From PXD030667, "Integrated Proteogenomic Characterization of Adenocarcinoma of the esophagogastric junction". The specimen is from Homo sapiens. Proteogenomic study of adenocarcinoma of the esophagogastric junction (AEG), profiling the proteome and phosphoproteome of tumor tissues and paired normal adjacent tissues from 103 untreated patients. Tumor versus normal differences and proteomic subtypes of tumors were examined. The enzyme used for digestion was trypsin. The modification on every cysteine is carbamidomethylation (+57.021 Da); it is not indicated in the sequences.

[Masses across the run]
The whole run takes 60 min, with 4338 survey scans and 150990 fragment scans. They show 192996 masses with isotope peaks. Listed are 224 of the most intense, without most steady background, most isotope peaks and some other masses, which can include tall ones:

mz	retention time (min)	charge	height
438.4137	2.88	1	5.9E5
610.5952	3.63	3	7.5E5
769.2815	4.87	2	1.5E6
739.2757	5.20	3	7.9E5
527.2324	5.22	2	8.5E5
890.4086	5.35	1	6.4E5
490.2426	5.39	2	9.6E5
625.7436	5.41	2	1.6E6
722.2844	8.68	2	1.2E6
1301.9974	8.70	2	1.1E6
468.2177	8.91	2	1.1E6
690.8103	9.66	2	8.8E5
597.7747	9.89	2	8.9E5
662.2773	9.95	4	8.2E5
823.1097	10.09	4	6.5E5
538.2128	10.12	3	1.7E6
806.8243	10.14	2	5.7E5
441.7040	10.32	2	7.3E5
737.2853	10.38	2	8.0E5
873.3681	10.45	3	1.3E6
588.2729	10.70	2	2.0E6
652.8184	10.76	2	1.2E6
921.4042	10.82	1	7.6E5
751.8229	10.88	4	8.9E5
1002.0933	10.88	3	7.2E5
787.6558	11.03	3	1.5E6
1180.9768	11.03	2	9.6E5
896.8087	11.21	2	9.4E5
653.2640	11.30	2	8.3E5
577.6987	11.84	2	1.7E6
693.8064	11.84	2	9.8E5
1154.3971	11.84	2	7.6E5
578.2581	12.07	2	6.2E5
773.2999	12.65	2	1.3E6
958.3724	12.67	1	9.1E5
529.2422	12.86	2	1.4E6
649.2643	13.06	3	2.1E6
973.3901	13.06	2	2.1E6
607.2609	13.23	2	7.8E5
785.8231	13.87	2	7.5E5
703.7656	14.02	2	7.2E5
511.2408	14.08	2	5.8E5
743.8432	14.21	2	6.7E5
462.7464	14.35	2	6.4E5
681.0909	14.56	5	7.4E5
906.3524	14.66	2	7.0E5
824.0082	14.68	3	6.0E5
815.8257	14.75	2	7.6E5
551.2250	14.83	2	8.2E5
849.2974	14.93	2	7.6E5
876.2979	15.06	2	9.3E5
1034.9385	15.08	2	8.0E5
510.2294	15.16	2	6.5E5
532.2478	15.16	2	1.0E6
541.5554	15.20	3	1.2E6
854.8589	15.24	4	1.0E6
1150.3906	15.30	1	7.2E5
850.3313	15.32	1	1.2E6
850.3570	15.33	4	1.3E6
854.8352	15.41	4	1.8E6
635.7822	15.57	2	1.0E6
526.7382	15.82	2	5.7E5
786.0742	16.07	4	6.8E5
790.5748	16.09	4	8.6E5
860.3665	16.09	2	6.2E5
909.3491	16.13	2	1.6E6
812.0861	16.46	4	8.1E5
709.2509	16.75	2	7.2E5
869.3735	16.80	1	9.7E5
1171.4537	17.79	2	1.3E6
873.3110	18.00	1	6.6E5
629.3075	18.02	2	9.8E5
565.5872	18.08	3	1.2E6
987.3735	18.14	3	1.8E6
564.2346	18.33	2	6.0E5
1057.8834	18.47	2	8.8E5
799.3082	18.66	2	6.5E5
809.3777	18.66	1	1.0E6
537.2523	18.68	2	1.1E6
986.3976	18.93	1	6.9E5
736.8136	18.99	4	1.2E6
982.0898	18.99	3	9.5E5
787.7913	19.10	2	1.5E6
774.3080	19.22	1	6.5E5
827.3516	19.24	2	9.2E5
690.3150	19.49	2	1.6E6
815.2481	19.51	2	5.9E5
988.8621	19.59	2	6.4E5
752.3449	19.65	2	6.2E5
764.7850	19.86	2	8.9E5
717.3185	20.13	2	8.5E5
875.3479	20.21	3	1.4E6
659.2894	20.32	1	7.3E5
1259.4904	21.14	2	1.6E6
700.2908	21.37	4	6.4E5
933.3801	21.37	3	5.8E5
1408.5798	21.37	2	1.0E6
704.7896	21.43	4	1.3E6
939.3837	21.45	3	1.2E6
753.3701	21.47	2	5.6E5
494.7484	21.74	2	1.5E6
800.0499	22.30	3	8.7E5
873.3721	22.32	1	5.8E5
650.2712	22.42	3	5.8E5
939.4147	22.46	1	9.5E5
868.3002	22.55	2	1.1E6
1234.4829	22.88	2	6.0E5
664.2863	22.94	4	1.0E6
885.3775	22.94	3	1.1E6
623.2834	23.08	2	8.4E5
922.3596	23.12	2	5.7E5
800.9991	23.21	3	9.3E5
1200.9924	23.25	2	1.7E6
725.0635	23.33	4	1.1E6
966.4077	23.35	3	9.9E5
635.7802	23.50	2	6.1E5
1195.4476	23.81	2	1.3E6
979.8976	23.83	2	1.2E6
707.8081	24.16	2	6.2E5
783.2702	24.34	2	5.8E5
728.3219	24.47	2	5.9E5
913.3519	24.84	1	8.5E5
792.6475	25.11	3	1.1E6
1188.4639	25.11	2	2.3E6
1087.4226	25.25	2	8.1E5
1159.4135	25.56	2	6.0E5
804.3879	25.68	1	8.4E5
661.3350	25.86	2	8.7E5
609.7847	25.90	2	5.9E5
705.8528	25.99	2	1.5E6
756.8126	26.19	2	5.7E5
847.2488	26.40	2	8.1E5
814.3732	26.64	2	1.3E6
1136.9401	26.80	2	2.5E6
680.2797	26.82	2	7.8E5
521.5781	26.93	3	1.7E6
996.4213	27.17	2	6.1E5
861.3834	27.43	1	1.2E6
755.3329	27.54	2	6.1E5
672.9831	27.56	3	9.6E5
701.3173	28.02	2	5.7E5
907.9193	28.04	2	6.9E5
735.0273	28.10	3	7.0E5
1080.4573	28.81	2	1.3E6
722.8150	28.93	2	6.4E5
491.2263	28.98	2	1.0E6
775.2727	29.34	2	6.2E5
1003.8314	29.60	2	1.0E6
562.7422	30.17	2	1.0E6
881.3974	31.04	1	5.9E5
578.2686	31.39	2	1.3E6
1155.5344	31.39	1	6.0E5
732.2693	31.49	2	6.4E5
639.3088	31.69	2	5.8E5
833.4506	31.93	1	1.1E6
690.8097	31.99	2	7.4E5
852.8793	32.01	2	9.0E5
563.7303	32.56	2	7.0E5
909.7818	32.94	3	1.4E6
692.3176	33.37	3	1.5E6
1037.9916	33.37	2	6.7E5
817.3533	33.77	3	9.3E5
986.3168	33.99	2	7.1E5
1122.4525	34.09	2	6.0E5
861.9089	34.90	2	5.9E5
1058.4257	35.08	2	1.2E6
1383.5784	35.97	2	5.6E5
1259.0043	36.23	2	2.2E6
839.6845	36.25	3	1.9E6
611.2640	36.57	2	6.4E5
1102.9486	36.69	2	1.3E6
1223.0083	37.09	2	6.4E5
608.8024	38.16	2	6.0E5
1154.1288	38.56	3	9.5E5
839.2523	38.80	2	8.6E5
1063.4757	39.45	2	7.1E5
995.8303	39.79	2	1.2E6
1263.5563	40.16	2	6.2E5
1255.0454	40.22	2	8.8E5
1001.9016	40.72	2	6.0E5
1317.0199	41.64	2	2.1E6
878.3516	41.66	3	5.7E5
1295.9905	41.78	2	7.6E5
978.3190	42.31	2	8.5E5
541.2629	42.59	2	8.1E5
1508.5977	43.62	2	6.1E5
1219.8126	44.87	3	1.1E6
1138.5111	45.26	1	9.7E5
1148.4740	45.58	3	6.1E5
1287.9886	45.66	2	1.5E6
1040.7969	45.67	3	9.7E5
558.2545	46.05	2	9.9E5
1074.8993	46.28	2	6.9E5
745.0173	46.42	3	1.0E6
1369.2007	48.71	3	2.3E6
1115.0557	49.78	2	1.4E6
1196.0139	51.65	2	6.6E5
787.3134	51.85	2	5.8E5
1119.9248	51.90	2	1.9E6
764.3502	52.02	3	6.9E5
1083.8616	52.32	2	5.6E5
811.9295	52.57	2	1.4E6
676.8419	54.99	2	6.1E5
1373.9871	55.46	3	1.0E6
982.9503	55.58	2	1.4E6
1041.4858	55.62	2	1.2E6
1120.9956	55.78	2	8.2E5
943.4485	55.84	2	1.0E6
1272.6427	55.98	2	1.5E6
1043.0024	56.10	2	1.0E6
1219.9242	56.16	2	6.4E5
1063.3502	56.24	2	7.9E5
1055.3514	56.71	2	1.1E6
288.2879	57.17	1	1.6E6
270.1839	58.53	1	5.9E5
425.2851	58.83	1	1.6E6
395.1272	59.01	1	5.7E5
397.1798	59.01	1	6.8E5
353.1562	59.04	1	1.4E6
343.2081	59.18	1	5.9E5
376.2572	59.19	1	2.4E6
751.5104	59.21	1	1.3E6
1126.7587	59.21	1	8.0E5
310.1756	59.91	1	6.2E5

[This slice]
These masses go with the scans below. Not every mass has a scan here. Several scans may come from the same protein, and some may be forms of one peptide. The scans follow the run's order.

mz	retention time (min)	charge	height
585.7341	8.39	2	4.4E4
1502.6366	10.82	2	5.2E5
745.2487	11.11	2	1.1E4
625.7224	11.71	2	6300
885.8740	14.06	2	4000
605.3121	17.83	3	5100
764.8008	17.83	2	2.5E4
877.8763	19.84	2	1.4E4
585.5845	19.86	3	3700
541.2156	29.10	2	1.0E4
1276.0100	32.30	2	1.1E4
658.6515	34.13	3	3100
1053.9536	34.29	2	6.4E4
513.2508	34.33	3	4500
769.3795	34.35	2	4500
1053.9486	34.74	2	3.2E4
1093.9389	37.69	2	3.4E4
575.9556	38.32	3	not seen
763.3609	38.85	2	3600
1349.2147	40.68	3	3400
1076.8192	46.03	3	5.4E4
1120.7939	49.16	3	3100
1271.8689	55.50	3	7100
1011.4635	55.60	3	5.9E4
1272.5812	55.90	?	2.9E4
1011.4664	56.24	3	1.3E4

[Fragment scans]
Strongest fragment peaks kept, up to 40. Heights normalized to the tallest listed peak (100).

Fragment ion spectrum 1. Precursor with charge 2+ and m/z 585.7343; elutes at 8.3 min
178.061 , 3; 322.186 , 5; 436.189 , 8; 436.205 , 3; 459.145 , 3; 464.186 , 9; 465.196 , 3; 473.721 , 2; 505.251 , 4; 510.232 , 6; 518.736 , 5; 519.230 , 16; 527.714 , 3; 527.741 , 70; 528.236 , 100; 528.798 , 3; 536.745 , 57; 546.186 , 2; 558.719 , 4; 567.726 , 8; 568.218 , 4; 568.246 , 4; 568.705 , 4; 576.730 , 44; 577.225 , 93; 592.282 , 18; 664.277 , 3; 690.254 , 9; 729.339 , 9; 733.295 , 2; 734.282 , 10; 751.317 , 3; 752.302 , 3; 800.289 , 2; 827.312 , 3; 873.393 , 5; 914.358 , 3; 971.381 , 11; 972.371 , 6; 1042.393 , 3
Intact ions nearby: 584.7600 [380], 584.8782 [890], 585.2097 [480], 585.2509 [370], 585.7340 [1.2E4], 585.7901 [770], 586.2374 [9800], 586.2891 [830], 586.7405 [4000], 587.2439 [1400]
Rank 1: QAGSHSNS(ph)FR, fairly confident
What each peak is: precursor-NH3++ 577.225, precursor-H3PO4++ 536.745, precursor-H2O++ 576.730, y5-H3PO4 592.282, y8 971.381, y6-H3PO4 729.339, y5 690.254, b5-NH3 464.186, y2 322.186, y8-H3PO4 873.393, b6 568.246, y4-H3PO4 505.251, y9 1042.393, b8-H3PO4 751.317, y7 914.358, y6 827.312, b7-H2O 664.277

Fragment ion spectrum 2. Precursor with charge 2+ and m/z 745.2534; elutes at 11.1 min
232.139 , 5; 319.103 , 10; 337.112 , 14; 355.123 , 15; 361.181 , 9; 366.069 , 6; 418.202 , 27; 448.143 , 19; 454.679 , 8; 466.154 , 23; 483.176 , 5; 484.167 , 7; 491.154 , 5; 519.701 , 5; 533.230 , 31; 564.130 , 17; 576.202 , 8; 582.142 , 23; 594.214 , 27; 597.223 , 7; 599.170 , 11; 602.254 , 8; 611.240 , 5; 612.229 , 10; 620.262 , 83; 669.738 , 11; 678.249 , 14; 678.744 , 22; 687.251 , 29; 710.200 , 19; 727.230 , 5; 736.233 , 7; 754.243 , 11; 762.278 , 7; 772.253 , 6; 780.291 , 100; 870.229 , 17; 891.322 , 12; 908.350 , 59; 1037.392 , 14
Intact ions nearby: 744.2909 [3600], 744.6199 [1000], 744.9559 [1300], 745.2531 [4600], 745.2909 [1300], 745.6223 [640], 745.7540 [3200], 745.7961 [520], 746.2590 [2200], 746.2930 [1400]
Rank 1: (pyro)-QSS(ph)SEQCSDGEGR, tentative; or (pyro)-QSSS(ph)EQCSDGEGR, doubtful; or (pyro)-QS(ph)SSEQCSDGEGR, doubtful
Same sequence; the site is what is uncertain.
What each peak is (first sequence): y7 780.291, y6 620.262, y8 908.350, y5 533.230, y4 418.202, b5 582.142, b6 710.200, b7 870.229, b5-H2O 564.130, b4-H3PO4 355.123, y9 1037.392, y8-NH3 891.322, b6-H3PO4 612.229, y3 361.181, y8++ 454.679, y6-H2O 602.254, b5-H3PO4 484.167, y11-H3PO4++ 597.223, y7-H2O 762.278, b7-H3PO4 772.253, b3 366.069, internal QCSD 491.154, y2 232.139

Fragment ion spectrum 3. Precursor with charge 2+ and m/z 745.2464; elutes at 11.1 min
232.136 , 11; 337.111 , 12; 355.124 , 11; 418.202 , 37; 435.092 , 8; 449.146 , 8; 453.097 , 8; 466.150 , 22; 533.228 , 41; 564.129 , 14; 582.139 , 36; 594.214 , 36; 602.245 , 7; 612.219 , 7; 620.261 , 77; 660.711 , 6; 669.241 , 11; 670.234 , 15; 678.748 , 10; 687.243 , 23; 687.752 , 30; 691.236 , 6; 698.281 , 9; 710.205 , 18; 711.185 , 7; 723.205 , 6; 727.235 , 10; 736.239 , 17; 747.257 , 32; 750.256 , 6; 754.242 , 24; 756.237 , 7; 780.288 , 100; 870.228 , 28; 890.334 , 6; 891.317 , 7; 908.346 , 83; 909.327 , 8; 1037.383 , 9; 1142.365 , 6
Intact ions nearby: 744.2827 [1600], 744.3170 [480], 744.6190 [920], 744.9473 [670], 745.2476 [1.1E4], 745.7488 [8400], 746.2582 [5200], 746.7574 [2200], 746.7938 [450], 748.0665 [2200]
Rank 1: (pyro)-QS(ph)SSEQCSDGEGR, tentative; or (pyro)-QSS(ph)SEQCSDGEGR, doubtful; or (pyro)-QSSS(ph)EQCSDGEGR, doubtful
Same sequence; the site is what is uncertain.
What each peak is (first sequence): y7 780.288, y8 908.346, y6 620.261, y5 533.228, y4 418.202, b5 582.139, b7 870.228, b6 710.205, precursor-H2O++ 736.239, b5-H2O 564.129, y2 232.136, b4-H3PO4 355.124, y9 1037.383, b4-H2O 435.092, b4 453.097, y6-H2O 602.245, b6-H3PO4 612.219, y8-NH3 891.317, y8-H2O 890.334

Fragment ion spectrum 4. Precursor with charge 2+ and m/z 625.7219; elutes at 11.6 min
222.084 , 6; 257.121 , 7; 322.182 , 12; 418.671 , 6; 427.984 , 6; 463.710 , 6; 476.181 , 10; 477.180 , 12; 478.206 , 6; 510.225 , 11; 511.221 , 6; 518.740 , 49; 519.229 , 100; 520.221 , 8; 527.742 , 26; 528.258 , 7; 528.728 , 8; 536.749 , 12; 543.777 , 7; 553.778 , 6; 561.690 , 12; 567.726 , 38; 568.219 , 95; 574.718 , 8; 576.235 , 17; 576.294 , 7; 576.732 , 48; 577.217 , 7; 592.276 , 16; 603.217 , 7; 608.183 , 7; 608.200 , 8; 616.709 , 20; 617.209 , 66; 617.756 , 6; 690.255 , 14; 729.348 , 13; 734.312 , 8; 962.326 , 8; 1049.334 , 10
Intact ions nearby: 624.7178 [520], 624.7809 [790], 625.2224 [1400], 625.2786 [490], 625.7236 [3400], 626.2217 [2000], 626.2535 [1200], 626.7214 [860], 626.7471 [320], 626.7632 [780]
Rank 1: QAGS(ph)HSNS(ph)FR, leaning; or QAGS(ph)HS(ph)NSFR, doubtful
Same sequence; the site is what is uncertain.
What each peak is (first sequence): precursor-NH3++ 617.209, precursor-H3PO4++ 576.732, precursor-H2O++ 616.709, y5-H3PO4 592.276, y5 690.255, y6-H3PO4 729.348, y8-H3PO4++ 477.180, y2 322.182, y9++ 561.690, y4 603.217, b3 257.121

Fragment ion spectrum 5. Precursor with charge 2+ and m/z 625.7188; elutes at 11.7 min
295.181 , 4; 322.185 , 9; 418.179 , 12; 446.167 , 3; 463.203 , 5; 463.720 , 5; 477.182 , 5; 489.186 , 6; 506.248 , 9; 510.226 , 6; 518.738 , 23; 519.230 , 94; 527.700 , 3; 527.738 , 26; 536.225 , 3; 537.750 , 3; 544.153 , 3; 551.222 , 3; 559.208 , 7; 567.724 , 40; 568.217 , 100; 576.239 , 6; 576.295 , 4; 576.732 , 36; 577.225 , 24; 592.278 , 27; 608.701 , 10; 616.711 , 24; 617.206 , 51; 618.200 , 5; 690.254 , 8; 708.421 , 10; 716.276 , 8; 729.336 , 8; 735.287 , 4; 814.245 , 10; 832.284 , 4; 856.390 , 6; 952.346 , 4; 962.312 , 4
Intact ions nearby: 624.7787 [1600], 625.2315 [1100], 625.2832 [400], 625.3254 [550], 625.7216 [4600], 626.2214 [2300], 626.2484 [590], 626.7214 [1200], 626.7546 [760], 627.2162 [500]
Rank 1: QAGS(ph)HSNS(ph)FR, fairly confident; or QAGS(ph)HS(ph)NSFR, doubtful
Same sequence; the site is what is uncertain.
What each peak is (first sequence): precursor-NH3++ 617.206, precursor-H3PO4++ 576.732, y5-H3PO4 592.278, precursor-H2O++ 616.711, y2 322.185, y5 690.254, y6-H3PO4 729.336, y3 489.186, y8-H3PO4++ 477.182, b5-H3PO4 463.203, b5-NH3 544.153

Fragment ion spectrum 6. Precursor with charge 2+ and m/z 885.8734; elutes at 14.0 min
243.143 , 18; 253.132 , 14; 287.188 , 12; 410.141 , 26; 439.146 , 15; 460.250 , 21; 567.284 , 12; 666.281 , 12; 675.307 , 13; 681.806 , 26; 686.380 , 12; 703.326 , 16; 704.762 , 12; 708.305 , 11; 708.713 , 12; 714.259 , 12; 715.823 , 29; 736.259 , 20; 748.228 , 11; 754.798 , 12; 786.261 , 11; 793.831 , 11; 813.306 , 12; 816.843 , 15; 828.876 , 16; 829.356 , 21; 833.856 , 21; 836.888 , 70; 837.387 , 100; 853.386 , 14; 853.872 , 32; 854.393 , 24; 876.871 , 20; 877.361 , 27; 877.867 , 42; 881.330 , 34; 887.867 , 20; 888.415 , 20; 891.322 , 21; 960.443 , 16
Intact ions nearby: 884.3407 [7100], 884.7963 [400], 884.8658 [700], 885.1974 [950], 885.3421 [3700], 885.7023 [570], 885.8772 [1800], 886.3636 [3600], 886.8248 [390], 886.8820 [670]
Rank 1: NKS(ph)PSAM(ox)QQQDGLDR, tentative; or NKSPS(ph)AM(ox)QQQDGLDR, doubtful
Same sequence; the site is what is uncertain.
What each peak is (first sequence): precursor-H3PO4++ M+1 837.387, precursor-H3PO4++ 836.888, precursor-NH3++ M+1 877.867, y13-H3PO4++ 715.823, precursor-NH3++ 877.361, b3 410.141, y4 460.250, precursor-H2O++ 876.871, b2 243.143, y6 703.326, b6-H3PO4 567.284

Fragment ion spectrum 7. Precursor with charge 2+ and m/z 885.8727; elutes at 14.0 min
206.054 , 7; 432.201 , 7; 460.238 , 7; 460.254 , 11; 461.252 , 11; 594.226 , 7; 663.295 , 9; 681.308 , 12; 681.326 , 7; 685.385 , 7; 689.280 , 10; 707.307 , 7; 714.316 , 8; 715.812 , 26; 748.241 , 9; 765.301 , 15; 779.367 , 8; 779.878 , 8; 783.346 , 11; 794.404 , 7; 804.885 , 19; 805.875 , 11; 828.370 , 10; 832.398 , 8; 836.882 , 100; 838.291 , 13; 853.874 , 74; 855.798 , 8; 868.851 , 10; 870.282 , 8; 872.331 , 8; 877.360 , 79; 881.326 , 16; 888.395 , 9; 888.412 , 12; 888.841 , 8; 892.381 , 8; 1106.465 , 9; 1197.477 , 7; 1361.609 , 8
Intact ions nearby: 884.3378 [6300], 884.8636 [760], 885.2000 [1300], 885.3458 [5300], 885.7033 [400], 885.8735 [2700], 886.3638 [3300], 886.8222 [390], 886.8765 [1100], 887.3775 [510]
Rank 1: NKS(ph)PSAM(ox)QQQDGLDR, leaning
What each peak is: precursor-H3PO4++ 836.882, precursor-NH3++ 877.360, precursor-CH4SO++ 853.874, y13-H3PO4++ 715.812, y12++ 681.308, y4 460.254, y14-H3PO4++ 779.878, b7-H3PO4 714.316, y12 1361.609, b5 594.226

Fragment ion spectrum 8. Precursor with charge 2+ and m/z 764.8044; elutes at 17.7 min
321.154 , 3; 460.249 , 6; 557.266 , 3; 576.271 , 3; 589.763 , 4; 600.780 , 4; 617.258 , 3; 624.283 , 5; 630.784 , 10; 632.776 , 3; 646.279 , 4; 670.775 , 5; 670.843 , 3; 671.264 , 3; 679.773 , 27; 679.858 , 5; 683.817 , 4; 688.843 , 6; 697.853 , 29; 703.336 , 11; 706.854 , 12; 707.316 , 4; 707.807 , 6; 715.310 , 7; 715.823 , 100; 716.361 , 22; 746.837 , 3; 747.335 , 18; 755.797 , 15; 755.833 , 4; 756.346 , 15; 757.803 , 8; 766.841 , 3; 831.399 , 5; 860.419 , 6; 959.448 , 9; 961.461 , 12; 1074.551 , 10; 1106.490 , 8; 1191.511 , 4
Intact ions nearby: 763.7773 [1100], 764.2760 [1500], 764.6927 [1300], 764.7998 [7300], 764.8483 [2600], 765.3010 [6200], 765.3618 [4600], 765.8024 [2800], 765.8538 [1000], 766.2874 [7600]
Rank 1: S(ph)PSAM(ox)QQQDGLDR, fairly confident
What each peak is: precursor-H3PO4++ 715.823, precursor-H2O++ 755.797, y6 703.336, y8 959.448, y9 1106.490, y4 460.249, y7 831.399, y11-CH4SO++ 600.780, y11++ 632.776, y5-H2O 557.266

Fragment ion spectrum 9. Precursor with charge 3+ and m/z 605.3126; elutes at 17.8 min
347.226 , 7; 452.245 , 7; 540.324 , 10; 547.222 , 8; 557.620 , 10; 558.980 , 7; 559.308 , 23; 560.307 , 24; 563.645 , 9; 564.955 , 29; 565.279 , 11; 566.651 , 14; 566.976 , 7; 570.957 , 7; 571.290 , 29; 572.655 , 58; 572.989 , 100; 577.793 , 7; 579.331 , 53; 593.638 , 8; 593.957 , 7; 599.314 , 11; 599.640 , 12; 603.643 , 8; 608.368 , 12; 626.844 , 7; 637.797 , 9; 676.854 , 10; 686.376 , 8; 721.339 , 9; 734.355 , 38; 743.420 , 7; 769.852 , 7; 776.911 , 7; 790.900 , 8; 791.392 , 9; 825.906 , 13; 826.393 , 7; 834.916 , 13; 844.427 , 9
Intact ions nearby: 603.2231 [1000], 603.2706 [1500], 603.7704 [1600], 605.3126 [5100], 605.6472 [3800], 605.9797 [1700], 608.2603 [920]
Rank 1: KGPTRPPRPS(ph)TPDLSK, tentative; or KGPTRPPRPST(ph)PDLSK, doubtful; or KGPT(ph)RPPRPSTPDLSK, doubtful
Same sequence; the site is what is uncertain.
What each peak is (first sequence): precursor-H3PO4+++ M+1 572.989, precursor-H3PO4+++ 572.655, b11-H3PO4++ 579.331, b13++ 734.355, y5 559.308, b15-NH3++ 825.906, y15-NH3++ 834.916, precursor-NH3+++ 599.640, precursor-H2O+++ 599.314, b5 540.324, b14++ 790.900, y3 347.226, b10++ 577.793

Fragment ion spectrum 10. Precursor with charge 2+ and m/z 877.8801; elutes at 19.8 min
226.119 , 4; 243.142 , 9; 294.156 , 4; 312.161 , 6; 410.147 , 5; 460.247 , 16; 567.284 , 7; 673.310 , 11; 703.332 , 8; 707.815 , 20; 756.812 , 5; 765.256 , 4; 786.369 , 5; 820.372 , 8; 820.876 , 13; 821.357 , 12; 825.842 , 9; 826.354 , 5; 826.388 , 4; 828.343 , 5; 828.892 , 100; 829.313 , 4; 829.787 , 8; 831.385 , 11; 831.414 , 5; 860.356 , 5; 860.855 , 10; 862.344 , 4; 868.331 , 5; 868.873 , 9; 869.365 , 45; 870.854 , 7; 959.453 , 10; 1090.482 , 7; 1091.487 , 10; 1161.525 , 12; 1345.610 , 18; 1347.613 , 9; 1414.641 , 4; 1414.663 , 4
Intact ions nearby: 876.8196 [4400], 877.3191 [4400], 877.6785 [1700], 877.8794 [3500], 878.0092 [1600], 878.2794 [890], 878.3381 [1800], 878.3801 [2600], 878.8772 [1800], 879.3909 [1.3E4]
Compared with scan 8, the neutral mass is about 226.15 Da heavier. Recurring here: scan 8's y4, y6, y7 and y8.
Rank 1: NKS(ph)PSAMQQQDGLDR, confident
What each peak is: precursor-H3PO4++ 828.892, precursor-NH3++ 869.365, y13-H3PO4++ 707.815, y12 1345.610, y4 460.247, y10 1161.525, y12++ 673.310, y7 831.385, y8 959.453, y9 M+1 1091.487, b2 243.142, precursor-H2O++ 868.873, y6 703.332, y9 1090.482, b6-H3PO4 567.284, b3-H3PO4 312.161, b3 410.147, y13++ 756.812, b8-H3PO4 826.388, y13-H3PO4 1414.641, b2-NH3 226.119

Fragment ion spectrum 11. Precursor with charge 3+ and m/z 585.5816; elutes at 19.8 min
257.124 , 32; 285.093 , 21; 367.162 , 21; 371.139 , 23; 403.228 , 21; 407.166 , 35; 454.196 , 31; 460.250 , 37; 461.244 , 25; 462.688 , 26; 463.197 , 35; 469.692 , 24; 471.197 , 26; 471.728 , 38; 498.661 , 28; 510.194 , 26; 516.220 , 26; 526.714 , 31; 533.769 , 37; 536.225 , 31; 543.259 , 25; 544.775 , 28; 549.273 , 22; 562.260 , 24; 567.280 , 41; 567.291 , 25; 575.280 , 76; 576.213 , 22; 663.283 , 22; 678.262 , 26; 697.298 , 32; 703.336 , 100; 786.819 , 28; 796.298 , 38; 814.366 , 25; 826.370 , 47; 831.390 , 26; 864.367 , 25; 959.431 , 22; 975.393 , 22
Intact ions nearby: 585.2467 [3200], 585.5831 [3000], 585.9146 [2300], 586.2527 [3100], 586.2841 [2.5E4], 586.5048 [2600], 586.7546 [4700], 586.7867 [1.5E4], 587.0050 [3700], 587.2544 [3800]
Same neutral mass as scan 10, in a different charge state and at about the same time. Shared peaks include scan 10's y4, y6 and y7.
Rank 1: NKS(ph)PSAMQQQDGLDR, fairly confident; or NKSPS(ph)AMQQQDGLDR, doubtful
Same sequence; the site is what is uncertain.
What each peak is (first sequence): y6 703.336, y5 575.280, b7 796.298, y4 460.250, b9++ 526.714, b8++ 462.688, y7 831.390, internal MQQQ 516.220, y7-NH3 814.366, b6-H3PO4 567.291, b5-H2O 576.213, y3 403.228

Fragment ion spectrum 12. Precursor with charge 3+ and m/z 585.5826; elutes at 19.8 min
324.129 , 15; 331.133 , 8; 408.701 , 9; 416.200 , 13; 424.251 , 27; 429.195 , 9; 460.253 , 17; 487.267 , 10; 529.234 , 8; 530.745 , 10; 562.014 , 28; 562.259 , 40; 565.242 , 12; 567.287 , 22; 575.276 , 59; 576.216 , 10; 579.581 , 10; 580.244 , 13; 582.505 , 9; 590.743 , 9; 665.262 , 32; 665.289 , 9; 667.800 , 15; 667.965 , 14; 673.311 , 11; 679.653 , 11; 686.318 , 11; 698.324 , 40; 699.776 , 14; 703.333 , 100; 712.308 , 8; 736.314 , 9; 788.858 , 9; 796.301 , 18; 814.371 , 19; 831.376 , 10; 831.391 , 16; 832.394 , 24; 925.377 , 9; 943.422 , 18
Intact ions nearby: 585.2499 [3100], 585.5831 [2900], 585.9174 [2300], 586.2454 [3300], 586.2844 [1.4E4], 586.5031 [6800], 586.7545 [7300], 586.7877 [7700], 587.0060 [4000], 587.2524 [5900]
Same precursor as scan 11 and at about the same time. Recurring here: that scan's b7, y4, y5, y6 and y7.
Rank 1: NKS(ph)PSAMQQQDGLDR, confident
What each peak is: y6 703.333, y5 575.276, b7-H3PO4 698.324, b6 665.262, b6-H3PO4 567.287, y7-NH3 814.371, b7 796.301, y4 460.253, y7 831.391, b6-H2O++ 324.129, y7++ 416.200, y12++ 673.311, b5-H2O 576.216, precursor-H2O+++ 579.581, b10++ 590.743

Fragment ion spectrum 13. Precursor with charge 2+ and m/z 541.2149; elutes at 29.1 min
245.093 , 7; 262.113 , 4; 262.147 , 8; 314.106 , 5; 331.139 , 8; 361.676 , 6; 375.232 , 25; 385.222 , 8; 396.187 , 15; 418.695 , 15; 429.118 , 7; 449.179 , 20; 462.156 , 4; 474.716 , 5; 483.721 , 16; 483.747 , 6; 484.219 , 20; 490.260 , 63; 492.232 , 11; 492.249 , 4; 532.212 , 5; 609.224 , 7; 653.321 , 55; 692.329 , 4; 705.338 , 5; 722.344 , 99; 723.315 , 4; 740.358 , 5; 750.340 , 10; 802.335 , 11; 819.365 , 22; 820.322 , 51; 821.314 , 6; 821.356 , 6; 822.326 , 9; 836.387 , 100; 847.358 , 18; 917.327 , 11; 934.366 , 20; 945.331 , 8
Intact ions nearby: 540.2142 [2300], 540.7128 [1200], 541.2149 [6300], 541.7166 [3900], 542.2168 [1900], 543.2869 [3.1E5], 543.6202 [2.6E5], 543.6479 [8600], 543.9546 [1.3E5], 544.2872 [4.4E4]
Rank 1: FNS(ph)YDISR, confident
What each peak is: y7-H3PO4 836.387, y6-H3PO4 722.344, y4 490.260, y5 653.321, y6 820.322, y3 375.232, y7 934.366, y7-H3PO4++ 418.695, precursor-H3PO4++ 492.232, y7-NH3 917.327, y2 262.147, b3-H3PO4 331.139, b2-NH3 245.093, b5-H3PO4 609.224, b3 429.118, y6-H3PO4++ 361.676, precursor-H2O++ 532.212

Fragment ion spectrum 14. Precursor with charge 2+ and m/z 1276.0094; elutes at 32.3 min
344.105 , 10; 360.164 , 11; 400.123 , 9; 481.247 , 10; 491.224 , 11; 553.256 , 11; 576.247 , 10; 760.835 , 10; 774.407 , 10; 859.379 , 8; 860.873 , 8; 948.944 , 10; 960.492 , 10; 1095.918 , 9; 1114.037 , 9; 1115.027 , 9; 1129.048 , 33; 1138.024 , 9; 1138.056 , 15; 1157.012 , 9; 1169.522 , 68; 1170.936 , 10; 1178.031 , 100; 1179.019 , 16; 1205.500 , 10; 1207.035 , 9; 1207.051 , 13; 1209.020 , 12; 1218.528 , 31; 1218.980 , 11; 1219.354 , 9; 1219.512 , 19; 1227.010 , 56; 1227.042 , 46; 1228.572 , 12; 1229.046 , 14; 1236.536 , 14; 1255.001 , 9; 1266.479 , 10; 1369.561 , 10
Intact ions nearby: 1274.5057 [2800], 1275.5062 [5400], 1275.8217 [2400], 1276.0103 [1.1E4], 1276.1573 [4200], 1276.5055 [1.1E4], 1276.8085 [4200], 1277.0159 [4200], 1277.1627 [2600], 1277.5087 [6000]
Rank 1: unknown

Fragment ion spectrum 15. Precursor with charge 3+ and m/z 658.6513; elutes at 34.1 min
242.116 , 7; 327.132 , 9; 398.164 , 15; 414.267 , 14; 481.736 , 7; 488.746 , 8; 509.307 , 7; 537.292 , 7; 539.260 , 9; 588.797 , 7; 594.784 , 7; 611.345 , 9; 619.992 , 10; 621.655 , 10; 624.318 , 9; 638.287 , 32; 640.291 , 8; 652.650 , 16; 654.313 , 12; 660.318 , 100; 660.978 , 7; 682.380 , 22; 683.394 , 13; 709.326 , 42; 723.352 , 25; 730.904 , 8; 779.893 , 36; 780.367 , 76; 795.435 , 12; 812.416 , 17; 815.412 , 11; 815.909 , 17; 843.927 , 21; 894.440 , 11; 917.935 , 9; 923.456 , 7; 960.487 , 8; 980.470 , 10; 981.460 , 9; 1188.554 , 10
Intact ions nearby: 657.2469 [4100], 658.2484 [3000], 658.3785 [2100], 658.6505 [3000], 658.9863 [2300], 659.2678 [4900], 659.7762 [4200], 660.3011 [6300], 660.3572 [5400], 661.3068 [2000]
Rank 1: EGTGALEKPDPVAAGS(ph)PGLK, confident
What each peak is: b14-NH3++ 660.318, y8 780.367, y7 709.326, y15++ 779.893, y6 638.287, y14++ 723.352, y8-H3PO4 682.380, y17++ 843.927, y16++ M+1 815.909, precursor-H2O+++ 652.650, b5-H2O 398.164, y4 414.267, y18++ 894.440, y16++ 815.412, b10-H2O 980.470, y12 1188.554, b13-H2O++ 624.318, b4-H2O 327.132, b11-H2O++ 539.260, y7-H3PO4 611.345, b10-NH3 981.460, b7-H2O 640.291, y15-H3PO4++ 730.904, y10++ 488.746, y12++ 594.784, b12-H2O++ 588.797

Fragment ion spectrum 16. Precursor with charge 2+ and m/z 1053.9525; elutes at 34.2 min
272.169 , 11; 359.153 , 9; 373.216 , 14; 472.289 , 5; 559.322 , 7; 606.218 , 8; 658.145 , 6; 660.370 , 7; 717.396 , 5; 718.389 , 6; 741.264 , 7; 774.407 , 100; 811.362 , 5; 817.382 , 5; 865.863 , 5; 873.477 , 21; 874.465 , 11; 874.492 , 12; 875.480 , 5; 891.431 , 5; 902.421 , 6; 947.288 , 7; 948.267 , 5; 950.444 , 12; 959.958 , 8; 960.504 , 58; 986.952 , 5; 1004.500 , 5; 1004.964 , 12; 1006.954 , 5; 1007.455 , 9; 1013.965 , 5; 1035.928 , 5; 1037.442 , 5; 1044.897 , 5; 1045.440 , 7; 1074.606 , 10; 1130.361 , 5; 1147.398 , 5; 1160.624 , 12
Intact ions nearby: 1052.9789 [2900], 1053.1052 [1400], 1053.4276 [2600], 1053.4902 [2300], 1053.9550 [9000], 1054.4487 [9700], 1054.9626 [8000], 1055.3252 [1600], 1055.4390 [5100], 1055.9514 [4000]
Rank 1: TSSTCS(ph)NESLSVGGTSVTPR, tentative; or TSST(ph)CSNESLSVGGTSVTPR, doubtful; or TSS(ph)TCSNESLSVGGTSVTPR, doubtful; or TS(ph)STCSNESLSVGGTSVTPR, doubtful
Same sequence; the site is what is uncertain.
What each peak is (first sequence): y8 774.407, y10 960.504, y9 873.477, y3 373.216, precursor-H3PO4++ 1004.964, y12 1160.624, y2 272.169, b4-H2O 359.153, b6-H3PO4 606.218, b8 947.288, y5 559.322, precursor-NH3++ 1045.440, y6 660.370, y7 717.396, y4 472.289, y16++ 865.863, b10-NH3 1130.361, b10 1147.398

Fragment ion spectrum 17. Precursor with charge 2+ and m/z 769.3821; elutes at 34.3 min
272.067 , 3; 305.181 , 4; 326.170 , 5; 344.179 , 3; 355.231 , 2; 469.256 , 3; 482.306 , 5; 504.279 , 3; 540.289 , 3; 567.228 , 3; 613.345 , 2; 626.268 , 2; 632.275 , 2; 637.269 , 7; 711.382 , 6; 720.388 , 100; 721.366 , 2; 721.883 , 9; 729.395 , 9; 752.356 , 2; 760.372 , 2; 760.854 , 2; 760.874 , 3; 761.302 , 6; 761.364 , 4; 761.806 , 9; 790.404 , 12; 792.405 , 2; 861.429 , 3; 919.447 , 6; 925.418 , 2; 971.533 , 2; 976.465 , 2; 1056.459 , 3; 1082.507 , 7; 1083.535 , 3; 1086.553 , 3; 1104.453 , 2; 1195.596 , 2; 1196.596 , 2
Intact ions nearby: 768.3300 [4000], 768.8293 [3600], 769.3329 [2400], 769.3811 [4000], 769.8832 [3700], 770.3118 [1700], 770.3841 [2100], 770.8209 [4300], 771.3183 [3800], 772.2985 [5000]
Rank 1: RKS(ph)DASSLMPPLR, fairly confident
What each peak is: precursor-H3PO4++ 720.388, y4 482.306, precursor-NH3++ 760.874, b5-H3PO4 540.289, b9 1056.459, b4 567.228, y10 1086.553, b4-H3PO4 469.256, y5 613.345, y9 971.533, precursor-H2O++ 760.372, b8 925.418

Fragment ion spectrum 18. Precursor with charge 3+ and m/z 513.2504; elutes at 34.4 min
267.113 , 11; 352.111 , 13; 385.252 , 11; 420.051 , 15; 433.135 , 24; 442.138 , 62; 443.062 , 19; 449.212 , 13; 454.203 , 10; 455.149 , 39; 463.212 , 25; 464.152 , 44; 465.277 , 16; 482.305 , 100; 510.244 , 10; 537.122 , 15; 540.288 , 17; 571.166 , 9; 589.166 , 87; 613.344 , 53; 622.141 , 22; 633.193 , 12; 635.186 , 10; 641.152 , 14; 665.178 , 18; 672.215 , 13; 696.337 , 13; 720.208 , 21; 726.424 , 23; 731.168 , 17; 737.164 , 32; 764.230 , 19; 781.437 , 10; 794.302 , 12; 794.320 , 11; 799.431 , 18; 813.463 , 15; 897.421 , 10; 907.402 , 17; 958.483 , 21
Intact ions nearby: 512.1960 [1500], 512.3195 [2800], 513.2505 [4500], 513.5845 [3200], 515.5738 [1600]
Rank 1: RKS(ph)DASSLMPPLR, fairly confident; or RKSDAS(ph)SLMPPLR, doubtful
Same sequence; the site is what is uncertain.
What each peak is (first sequence): y4 482.305, y5 613.344, b8++ 463.212, y6 726.424, b9-H3PO4 958.483, b8-H2O 907.402, b5-H3PO4 540.288, y4-NH3 465.277, y7 813.463, b7-H2O 794.320, y3 385.252, b8-H2O++ 454.203

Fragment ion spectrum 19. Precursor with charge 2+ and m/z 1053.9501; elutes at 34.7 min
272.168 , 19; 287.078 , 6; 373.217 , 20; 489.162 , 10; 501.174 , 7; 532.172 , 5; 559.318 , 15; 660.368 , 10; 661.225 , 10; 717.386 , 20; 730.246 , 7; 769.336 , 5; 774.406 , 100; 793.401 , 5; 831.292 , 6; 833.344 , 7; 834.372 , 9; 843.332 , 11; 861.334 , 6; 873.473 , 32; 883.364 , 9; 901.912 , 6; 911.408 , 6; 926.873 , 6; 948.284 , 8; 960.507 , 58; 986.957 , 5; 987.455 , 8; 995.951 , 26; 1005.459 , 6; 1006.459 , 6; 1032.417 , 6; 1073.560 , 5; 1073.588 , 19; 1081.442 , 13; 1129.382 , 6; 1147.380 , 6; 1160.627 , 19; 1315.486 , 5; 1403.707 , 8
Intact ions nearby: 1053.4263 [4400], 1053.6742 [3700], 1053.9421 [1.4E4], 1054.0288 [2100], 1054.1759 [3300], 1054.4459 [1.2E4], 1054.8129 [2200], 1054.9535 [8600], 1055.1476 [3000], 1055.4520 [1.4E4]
Rank 1: TSSTCS(ph)NESLSVGGTSVTPR, doubtful; or TSS(ph)TCSNESLSVGGTSVTPR, doubtful; or TS(ph)STCSNESLSVGGTSVTPR, doubtful; or TSST(ph)CSNESLSVGGTSVTPR, doubtful
Same sequence; the site is what is uncertain.
What each peak is (first sequence): y8 774.406, y10 960.507, y9 873.473, y3 373.217, y7 717.386, y11 1073.588, y2 272.168, y12 1160.627, y5 559.318, y6 660.368, y14 1403.707, b10-H2O 1129.382, b10 1147.380, b12-H2O 1315.486

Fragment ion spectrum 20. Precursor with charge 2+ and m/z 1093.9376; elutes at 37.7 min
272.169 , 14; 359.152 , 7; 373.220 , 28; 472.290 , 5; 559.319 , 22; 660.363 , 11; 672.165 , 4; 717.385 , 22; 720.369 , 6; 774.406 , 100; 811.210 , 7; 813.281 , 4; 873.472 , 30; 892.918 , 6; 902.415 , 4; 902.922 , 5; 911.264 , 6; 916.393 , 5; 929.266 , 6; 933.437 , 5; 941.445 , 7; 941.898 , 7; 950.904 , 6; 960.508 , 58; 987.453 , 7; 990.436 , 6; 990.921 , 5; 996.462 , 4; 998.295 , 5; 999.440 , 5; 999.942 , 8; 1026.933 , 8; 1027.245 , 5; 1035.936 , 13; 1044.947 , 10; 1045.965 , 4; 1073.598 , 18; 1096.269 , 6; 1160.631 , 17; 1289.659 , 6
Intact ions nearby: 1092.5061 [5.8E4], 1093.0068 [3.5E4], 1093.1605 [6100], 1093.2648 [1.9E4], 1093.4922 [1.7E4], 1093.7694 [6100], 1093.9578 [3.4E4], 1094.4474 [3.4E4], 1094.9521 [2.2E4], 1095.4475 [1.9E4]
Rank 1: TSS(ph)TCS(ph)NESLSVGGTSVTPR, tentative; or TSST(ph)CS(ph)NESLSVGGTSVTPR, doubtful; or TS(ph)STCS(ph)NESLSVGGTSVTPR, doubtful; or T(ph)SSTCS(ph)NESLSVGGTSVTPR, doubtful
Same sequence; the site is what is uncertain.
What each peak is (first sequence): y8 774.406, y10 960.508, y9 873.472, y3 373.220, y7 717.385, y5 559.319, y11 1073.598, y12 1160.631, y2 272.169, y6 660.363, precursor-H3PO4++ 1044.947, b4-H3PO4 359.152, y13 1289.659, b9-H2O 1096.269, y18-H3PO4++ 950.904, b8-H3PO4 929.266, b8 1027.245, y4 472.290, y17++ 916.393

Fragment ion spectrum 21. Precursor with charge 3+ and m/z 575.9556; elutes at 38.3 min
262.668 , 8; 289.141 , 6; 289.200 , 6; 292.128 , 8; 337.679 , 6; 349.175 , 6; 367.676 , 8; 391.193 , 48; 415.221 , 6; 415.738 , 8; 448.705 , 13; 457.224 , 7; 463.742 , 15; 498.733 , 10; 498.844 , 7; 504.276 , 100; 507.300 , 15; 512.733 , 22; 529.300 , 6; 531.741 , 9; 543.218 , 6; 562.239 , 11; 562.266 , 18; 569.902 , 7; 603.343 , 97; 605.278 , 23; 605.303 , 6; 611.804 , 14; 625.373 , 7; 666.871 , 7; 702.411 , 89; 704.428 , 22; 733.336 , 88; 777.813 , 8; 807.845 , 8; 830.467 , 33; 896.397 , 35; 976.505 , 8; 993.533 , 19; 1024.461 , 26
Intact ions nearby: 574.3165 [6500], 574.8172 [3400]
Rank 1: LRS(ph)PAQYQVVLSER, confident
What each peak is: y4 504.276, y5 603.343, y6 702.411, b6 733.336, y3 391.193, b7 896.397, y7 830.467, b8 1024.461, b5 605.278, b8++ 512.733, y8 993.533, b9++ 562.266, b8-H3PO4++ 463.742, b5-H3PO4 507.300, b10++ 611.804, b7++ 448.705, y8-NH3 976.505, y7++ 415.738, internal QY 292.128

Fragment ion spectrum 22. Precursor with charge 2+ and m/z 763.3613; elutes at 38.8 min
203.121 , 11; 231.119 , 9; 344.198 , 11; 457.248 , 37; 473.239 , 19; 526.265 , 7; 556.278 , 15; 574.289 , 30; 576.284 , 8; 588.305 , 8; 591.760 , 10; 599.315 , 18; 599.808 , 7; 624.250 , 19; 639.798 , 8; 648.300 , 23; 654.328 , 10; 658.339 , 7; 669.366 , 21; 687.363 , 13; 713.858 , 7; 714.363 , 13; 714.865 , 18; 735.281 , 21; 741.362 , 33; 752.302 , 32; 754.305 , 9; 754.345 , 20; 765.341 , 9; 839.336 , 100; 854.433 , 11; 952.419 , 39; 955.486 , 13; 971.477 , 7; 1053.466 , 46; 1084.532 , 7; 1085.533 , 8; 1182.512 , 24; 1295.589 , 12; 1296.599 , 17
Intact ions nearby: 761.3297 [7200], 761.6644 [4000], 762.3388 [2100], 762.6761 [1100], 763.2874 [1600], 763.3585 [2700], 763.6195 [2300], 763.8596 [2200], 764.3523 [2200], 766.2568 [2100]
Rank 1: none found

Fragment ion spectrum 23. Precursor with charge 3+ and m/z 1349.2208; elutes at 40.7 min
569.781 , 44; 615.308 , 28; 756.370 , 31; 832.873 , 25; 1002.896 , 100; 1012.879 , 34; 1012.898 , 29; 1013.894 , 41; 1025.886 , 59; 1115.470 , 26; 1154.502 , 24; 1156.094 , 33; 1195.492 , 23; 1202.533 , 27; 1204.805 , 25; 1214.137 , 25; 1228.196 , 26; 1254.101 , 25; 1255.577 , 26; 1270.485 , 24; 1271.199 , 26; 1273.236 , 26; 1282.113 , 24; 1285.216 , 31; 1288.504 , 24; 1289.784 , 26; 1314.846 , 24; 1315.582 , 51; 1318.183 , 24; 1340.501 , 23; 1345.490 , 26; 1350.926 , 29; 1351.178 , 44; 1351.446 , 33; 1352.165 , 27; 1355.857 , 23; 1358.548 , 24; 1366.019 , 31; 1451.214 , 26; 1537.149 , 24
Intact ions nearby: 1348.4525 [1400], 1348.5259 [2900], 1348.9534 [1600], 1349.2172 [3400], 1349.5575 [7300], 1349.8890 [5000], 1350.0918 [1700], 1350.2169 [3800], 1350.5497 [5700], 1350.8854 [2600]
Rank 1: not identified

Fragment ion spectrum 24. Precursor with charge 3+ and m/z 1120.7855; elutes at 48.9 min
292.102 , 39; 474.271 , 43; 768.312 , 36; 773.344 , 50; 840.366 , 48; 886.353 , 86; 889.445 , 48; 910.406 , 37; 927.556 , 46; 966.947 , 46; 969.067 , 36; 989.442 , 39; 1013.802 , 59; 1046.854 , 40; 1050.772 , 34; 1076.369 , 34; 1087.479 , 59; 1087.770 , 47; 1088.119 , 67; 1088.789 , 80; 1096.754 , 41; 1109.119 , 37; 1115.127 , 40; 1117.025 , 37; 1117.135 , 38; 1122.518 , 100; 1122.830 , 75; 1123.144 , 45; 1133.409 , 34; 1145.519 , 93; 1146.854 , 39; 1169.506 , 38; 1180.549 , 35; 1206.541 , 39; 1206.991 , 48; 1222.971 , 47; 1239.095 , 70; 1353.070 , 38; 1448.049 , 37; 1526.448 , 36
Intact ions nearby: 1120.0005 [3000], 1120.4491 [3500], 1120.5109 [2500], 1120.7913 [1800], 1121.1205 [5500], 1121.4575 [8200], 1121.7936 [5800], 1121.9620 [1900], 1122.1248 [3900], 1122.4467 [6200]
Rank 1: not identified

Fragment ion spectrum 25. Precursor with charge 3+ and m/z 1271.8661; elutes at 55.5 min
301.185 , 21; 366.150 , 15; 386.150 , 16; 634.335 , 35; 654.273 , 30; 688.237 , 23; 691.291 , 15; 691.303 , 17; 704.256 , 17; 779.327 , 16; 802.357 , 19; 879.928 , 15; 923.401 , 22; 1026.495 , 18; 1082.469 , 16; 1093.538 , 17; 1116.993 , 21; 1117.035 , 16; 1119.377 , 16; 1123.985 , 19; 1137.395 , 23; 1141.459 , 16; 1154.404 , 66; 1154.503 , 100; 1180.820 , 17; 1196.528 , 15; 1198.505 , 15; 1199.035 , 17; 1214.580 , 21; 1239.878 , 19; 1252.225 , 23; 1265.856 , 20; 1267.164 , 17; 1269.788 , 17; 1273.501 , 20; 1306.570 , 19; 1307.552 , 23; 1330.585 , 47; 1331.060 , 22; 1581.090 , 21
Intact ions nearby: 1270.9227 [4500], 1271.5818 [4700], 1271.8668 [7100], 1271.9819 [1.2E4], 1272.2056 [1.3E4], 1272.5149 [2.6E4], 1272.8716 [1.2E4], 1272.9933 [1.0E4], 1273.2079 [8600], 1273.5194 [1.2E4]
Rank 1: DYSPGDS(ph)PPGTPPASPPSSAWQTFPEEDSDSPQFR, doubtful; or DYS(ph)PGDSPPGTPPASPPSSAWQTFPEEDSDSPQFR, doubtful; or DY(ph)SPGDSPPGTPPASPPSSAWQTFPEEDSDSPQFR, doubtful
Same sequence; the site is what is uncertain.
What each peak is (first sequence): y20++ 1154.503, b11 1154.404, y24++ 1330.585, y5 634.335, precursor-H2O+++ 1265.856, y11 1306.570, b7-H3PO4 704.256

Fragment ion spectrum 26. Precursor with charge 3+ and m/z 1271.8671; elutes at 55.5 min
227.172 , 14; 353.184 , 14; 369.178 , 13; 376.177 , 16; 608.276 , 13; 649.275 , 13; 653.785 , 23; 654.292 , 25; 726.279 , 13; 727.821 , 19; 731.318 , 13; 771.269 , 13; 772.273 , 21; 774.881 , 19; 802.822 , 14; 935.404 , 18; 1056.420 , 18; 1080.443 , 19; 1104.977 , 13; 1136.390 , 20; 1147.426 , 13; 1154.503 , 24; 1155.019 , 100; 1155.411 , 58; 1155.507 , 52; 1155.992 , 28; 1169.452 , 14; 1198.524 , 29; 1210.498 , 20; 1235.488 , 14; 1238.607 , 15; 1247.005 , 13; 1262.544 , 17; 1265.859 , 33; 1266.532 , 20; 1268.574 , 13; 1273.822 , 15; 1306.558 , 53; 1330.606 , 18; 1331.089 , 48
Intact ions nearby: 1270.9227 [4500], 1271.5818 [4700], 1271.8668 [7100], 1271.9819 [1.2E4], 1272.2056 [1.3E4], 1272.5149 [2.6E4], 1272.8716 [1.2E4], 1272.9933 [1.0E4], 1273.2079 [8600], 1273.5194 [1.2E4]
Rank 1: DYSPGDS(ph)PPGTPPASPPSSAWQTFPEEDSDSPQFR, doubtful; or DYS(ph)PGDSPPGTPPASPPSSAWQTFPEEDSDSPQFR, doubtful; or DY(ph)SPGDSPPGTPPASPPSSAWQTFPEEDSDSPQFR, doubtful
Same sequence; the site is what is uncertain.
What each peak is (first sequence): y11 1306.558, precursor-H2O+++ 1265.859, y11++ M+1 654.292, y20++ 1154.503, y11++ 653.785, b11-H2O 1136.390, y9 1080.443, y24++ 1330.606, b11-H3PO4 1056.420, internal PPGT 353.184, internal SPPS 369.178

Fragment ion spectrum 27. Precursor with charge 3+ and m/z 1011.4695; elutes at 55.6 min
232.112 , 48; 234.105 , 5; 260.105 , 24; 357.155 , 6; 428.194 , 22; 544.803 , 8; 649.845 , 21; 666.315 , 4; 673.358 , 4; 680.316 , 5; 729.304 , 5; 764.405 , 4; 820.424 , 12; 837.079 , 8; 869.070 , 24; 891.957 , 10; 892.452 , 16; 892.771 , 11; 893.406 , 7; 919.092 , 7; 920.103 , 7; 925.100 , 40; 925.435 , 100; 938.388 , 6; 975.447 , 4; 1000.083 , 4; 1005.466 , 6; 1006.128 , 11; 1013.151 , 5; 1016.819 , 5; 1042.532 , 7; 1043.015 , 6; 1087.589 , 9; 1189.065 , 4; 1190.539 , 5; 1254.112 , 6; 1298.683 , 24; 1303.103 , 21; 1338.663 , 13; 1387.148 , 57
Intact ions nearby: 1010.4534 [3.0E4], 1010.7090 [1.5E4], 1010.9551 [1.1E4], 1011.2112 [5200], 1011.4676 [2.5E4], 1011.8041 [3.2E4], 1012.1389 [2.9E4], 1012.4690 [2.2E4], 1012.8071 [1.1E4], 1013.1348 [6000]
Rank 1: CVPAPGAGASGGTS(ph)PSATQPNPAVFIFEHK, tentative; or CVPAPGAGAS(ph)GGTSPSATQPNPAVFIFEHK, doubtful
Same sequence; the site is what is uncertain.
What each peak is (first sequence): y28+++ M+1 925.435, y28++ 1387.148, a2 232.112, y28+++ 925.100, b2 260.105, y11 1298.683, b4 428.194, y11++ 649.845, y26++ 1303.103, y16++ M+1 892.452, y6 820.424, y16++ 891.957, y9 1087.589, b3 357.155, y26-H3PO4++ 1254.112, precursor-H2O+++ 1005.466, y23++ 1190.539, y17++ 975.447, y5 673.358, y13++ 764.405

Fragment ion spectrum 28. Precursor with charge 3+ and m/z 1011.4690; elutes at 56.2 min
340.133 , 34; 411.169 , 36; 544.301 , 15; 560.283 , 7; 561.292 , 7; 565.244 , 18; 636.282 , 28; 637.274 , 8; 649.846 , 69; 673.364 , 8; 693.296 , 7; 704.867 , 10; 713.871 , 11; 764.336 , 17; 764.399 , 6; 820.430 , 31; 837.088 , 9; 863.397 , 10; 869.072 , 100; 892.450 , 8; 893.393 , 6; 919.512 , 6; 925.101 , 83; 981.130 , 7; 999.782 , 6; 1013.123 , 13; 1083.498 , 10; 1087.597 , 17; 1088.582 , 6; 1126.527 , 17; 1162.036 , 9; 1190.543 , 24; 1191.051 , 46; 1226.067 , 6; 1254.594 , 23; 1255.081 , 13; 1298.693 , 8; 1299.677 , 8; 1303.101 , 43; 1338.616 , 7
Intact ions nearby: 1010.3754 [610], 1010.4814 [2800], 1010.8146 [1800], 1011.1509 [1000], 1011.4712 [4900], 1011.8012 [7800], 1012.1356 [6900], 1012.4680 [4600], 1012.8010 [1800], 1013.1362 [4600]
Rank 1: CVPAPGAGASGGTS(ph)PSATQPNPAVFIFEHK, leaning; or CVPAPGAGASGGTSPS(ph)ATQPNPAVFIFEHK, doubtful; or CVPAPGAGASGGT(ph)SPSATQPNPAVFIFEHK, doubtful; or CVPAPGAGAS(ph)GGTSPSATQPNPAVFIFEHK, doubtful
Same sequence; the site is what is uncertain.
What each peak is (first sequence): y28+++ 925.101, y11++ 649.846, y23++ M+1 1191.051, y26++ 1303.101, y6 820.430, y23++ 1190.543, y25++ 1254.594, y21++ 1126.527, y9 1087.597, y9++ 544.301, y12++ 713.871, y12-H2O++ 704.867, b13 1083.498, y22++ 1162.036, y5 673.364, y11 1298.693, y4 560.283, y27++ 1338.616, y24++ 1226.067, y7 919.512, y13++ 764.399

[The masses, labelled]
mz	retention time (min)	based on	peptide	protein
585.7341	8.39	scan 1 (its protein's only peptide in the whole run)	QAGSHSNS(ph)FR	PTPRA (rests on one peptide)
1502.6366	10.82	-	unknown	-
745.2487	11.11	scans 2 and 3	(pyro)-QSS(ph)SEQCSDGEGR (site uncertain)	a variant or close relative of TBC1D4
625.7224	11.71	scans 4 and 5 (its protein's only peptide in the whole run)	QAGS(ph)HSNS(ph)FR (site uncertain)	PTPRA (rests on one peptide)
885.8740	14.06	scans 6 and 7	NKS(ph)PSAM(ox)QQQDGLDR (uncertain)	TBC1D4, if the peptide is right
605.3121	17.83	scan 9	KGPTRPPRPS(ph)TPDLSK (site uncertain)	WDR7
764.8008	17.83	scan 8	S(ph)PSAM(ox)QQQDGLDR	TBC1D4
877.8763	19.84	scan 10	NKS(ph)PSAMQQQDGLDR	TBC1D4
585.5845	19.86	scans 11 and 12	NKS(ph)PSAMQQQDGLDR	TBC1D4
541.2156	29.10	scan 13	FNS(ph)YDISR	DENND5A
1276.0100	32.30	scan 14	unknown	-
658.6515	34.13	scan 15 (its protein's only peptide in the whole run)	EGTGALEKPDPVAAGS(ph)PGLK	ZNF764 (or a close relative) (rests on one peptide)
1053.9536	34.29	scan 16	TSSTCS(ph)NESLSVGGTSVTPR (site uncertain)	TBC1D4
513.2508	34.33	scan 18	RKS(ph)DASSLMPPLR (site uncertain)	DENND5A
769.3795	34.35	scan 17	RKS(ph)DASSLMPPLR	DENND5A
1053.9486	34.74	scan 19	TSSTCS(ph)NESLSVGGTSVTPR (site uncertain)	TBC1D4
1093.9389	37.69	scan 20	TSS(ph)TCS(ph)NESLSVGGTSVTPR (site uncertain)	TBC1D4
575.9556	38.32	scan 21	LRS(ph)PAQYQVVLSER	NAPRT
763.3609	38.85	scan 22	unknown	-
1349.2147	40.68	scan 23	unknown	-
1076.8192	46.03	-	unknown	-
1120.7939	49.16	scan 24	unknown	-
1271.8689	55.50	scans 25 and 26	DYSPGDS(ph)PPGTPPASPPSSAWQTFPEEDSDSPQFR (only a guess)	TBC1D4, if the peptide is right
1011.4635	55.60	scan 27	CVPAPGAGASGGTS(ph)PSATQPNPAVFIFEHK (site uncertain)	TBC1D4
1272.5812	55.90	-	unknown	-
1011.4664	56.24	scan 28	CVPAPGAGASGGTS(ph)PSATQPNPAVFIFEHK (site uncertain)	TBC1D4

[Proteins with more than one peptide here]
- Scans 2, 3, 8, 10, 11, 12, 16, 19, 20, 27 and 28: 5 peptides of TBC1 domain family member 4 (TBC1D4, O60343) or of its close relatives. Scans 6, 7, 25 and 26 may belong here too.
- Scans 13, 17 and 18: 2 peptides of DENN domain-containing protein 5A (DENND5A, Q6IQ26). These scans cover residues 191-198 and 849-861 of its 1287 residues.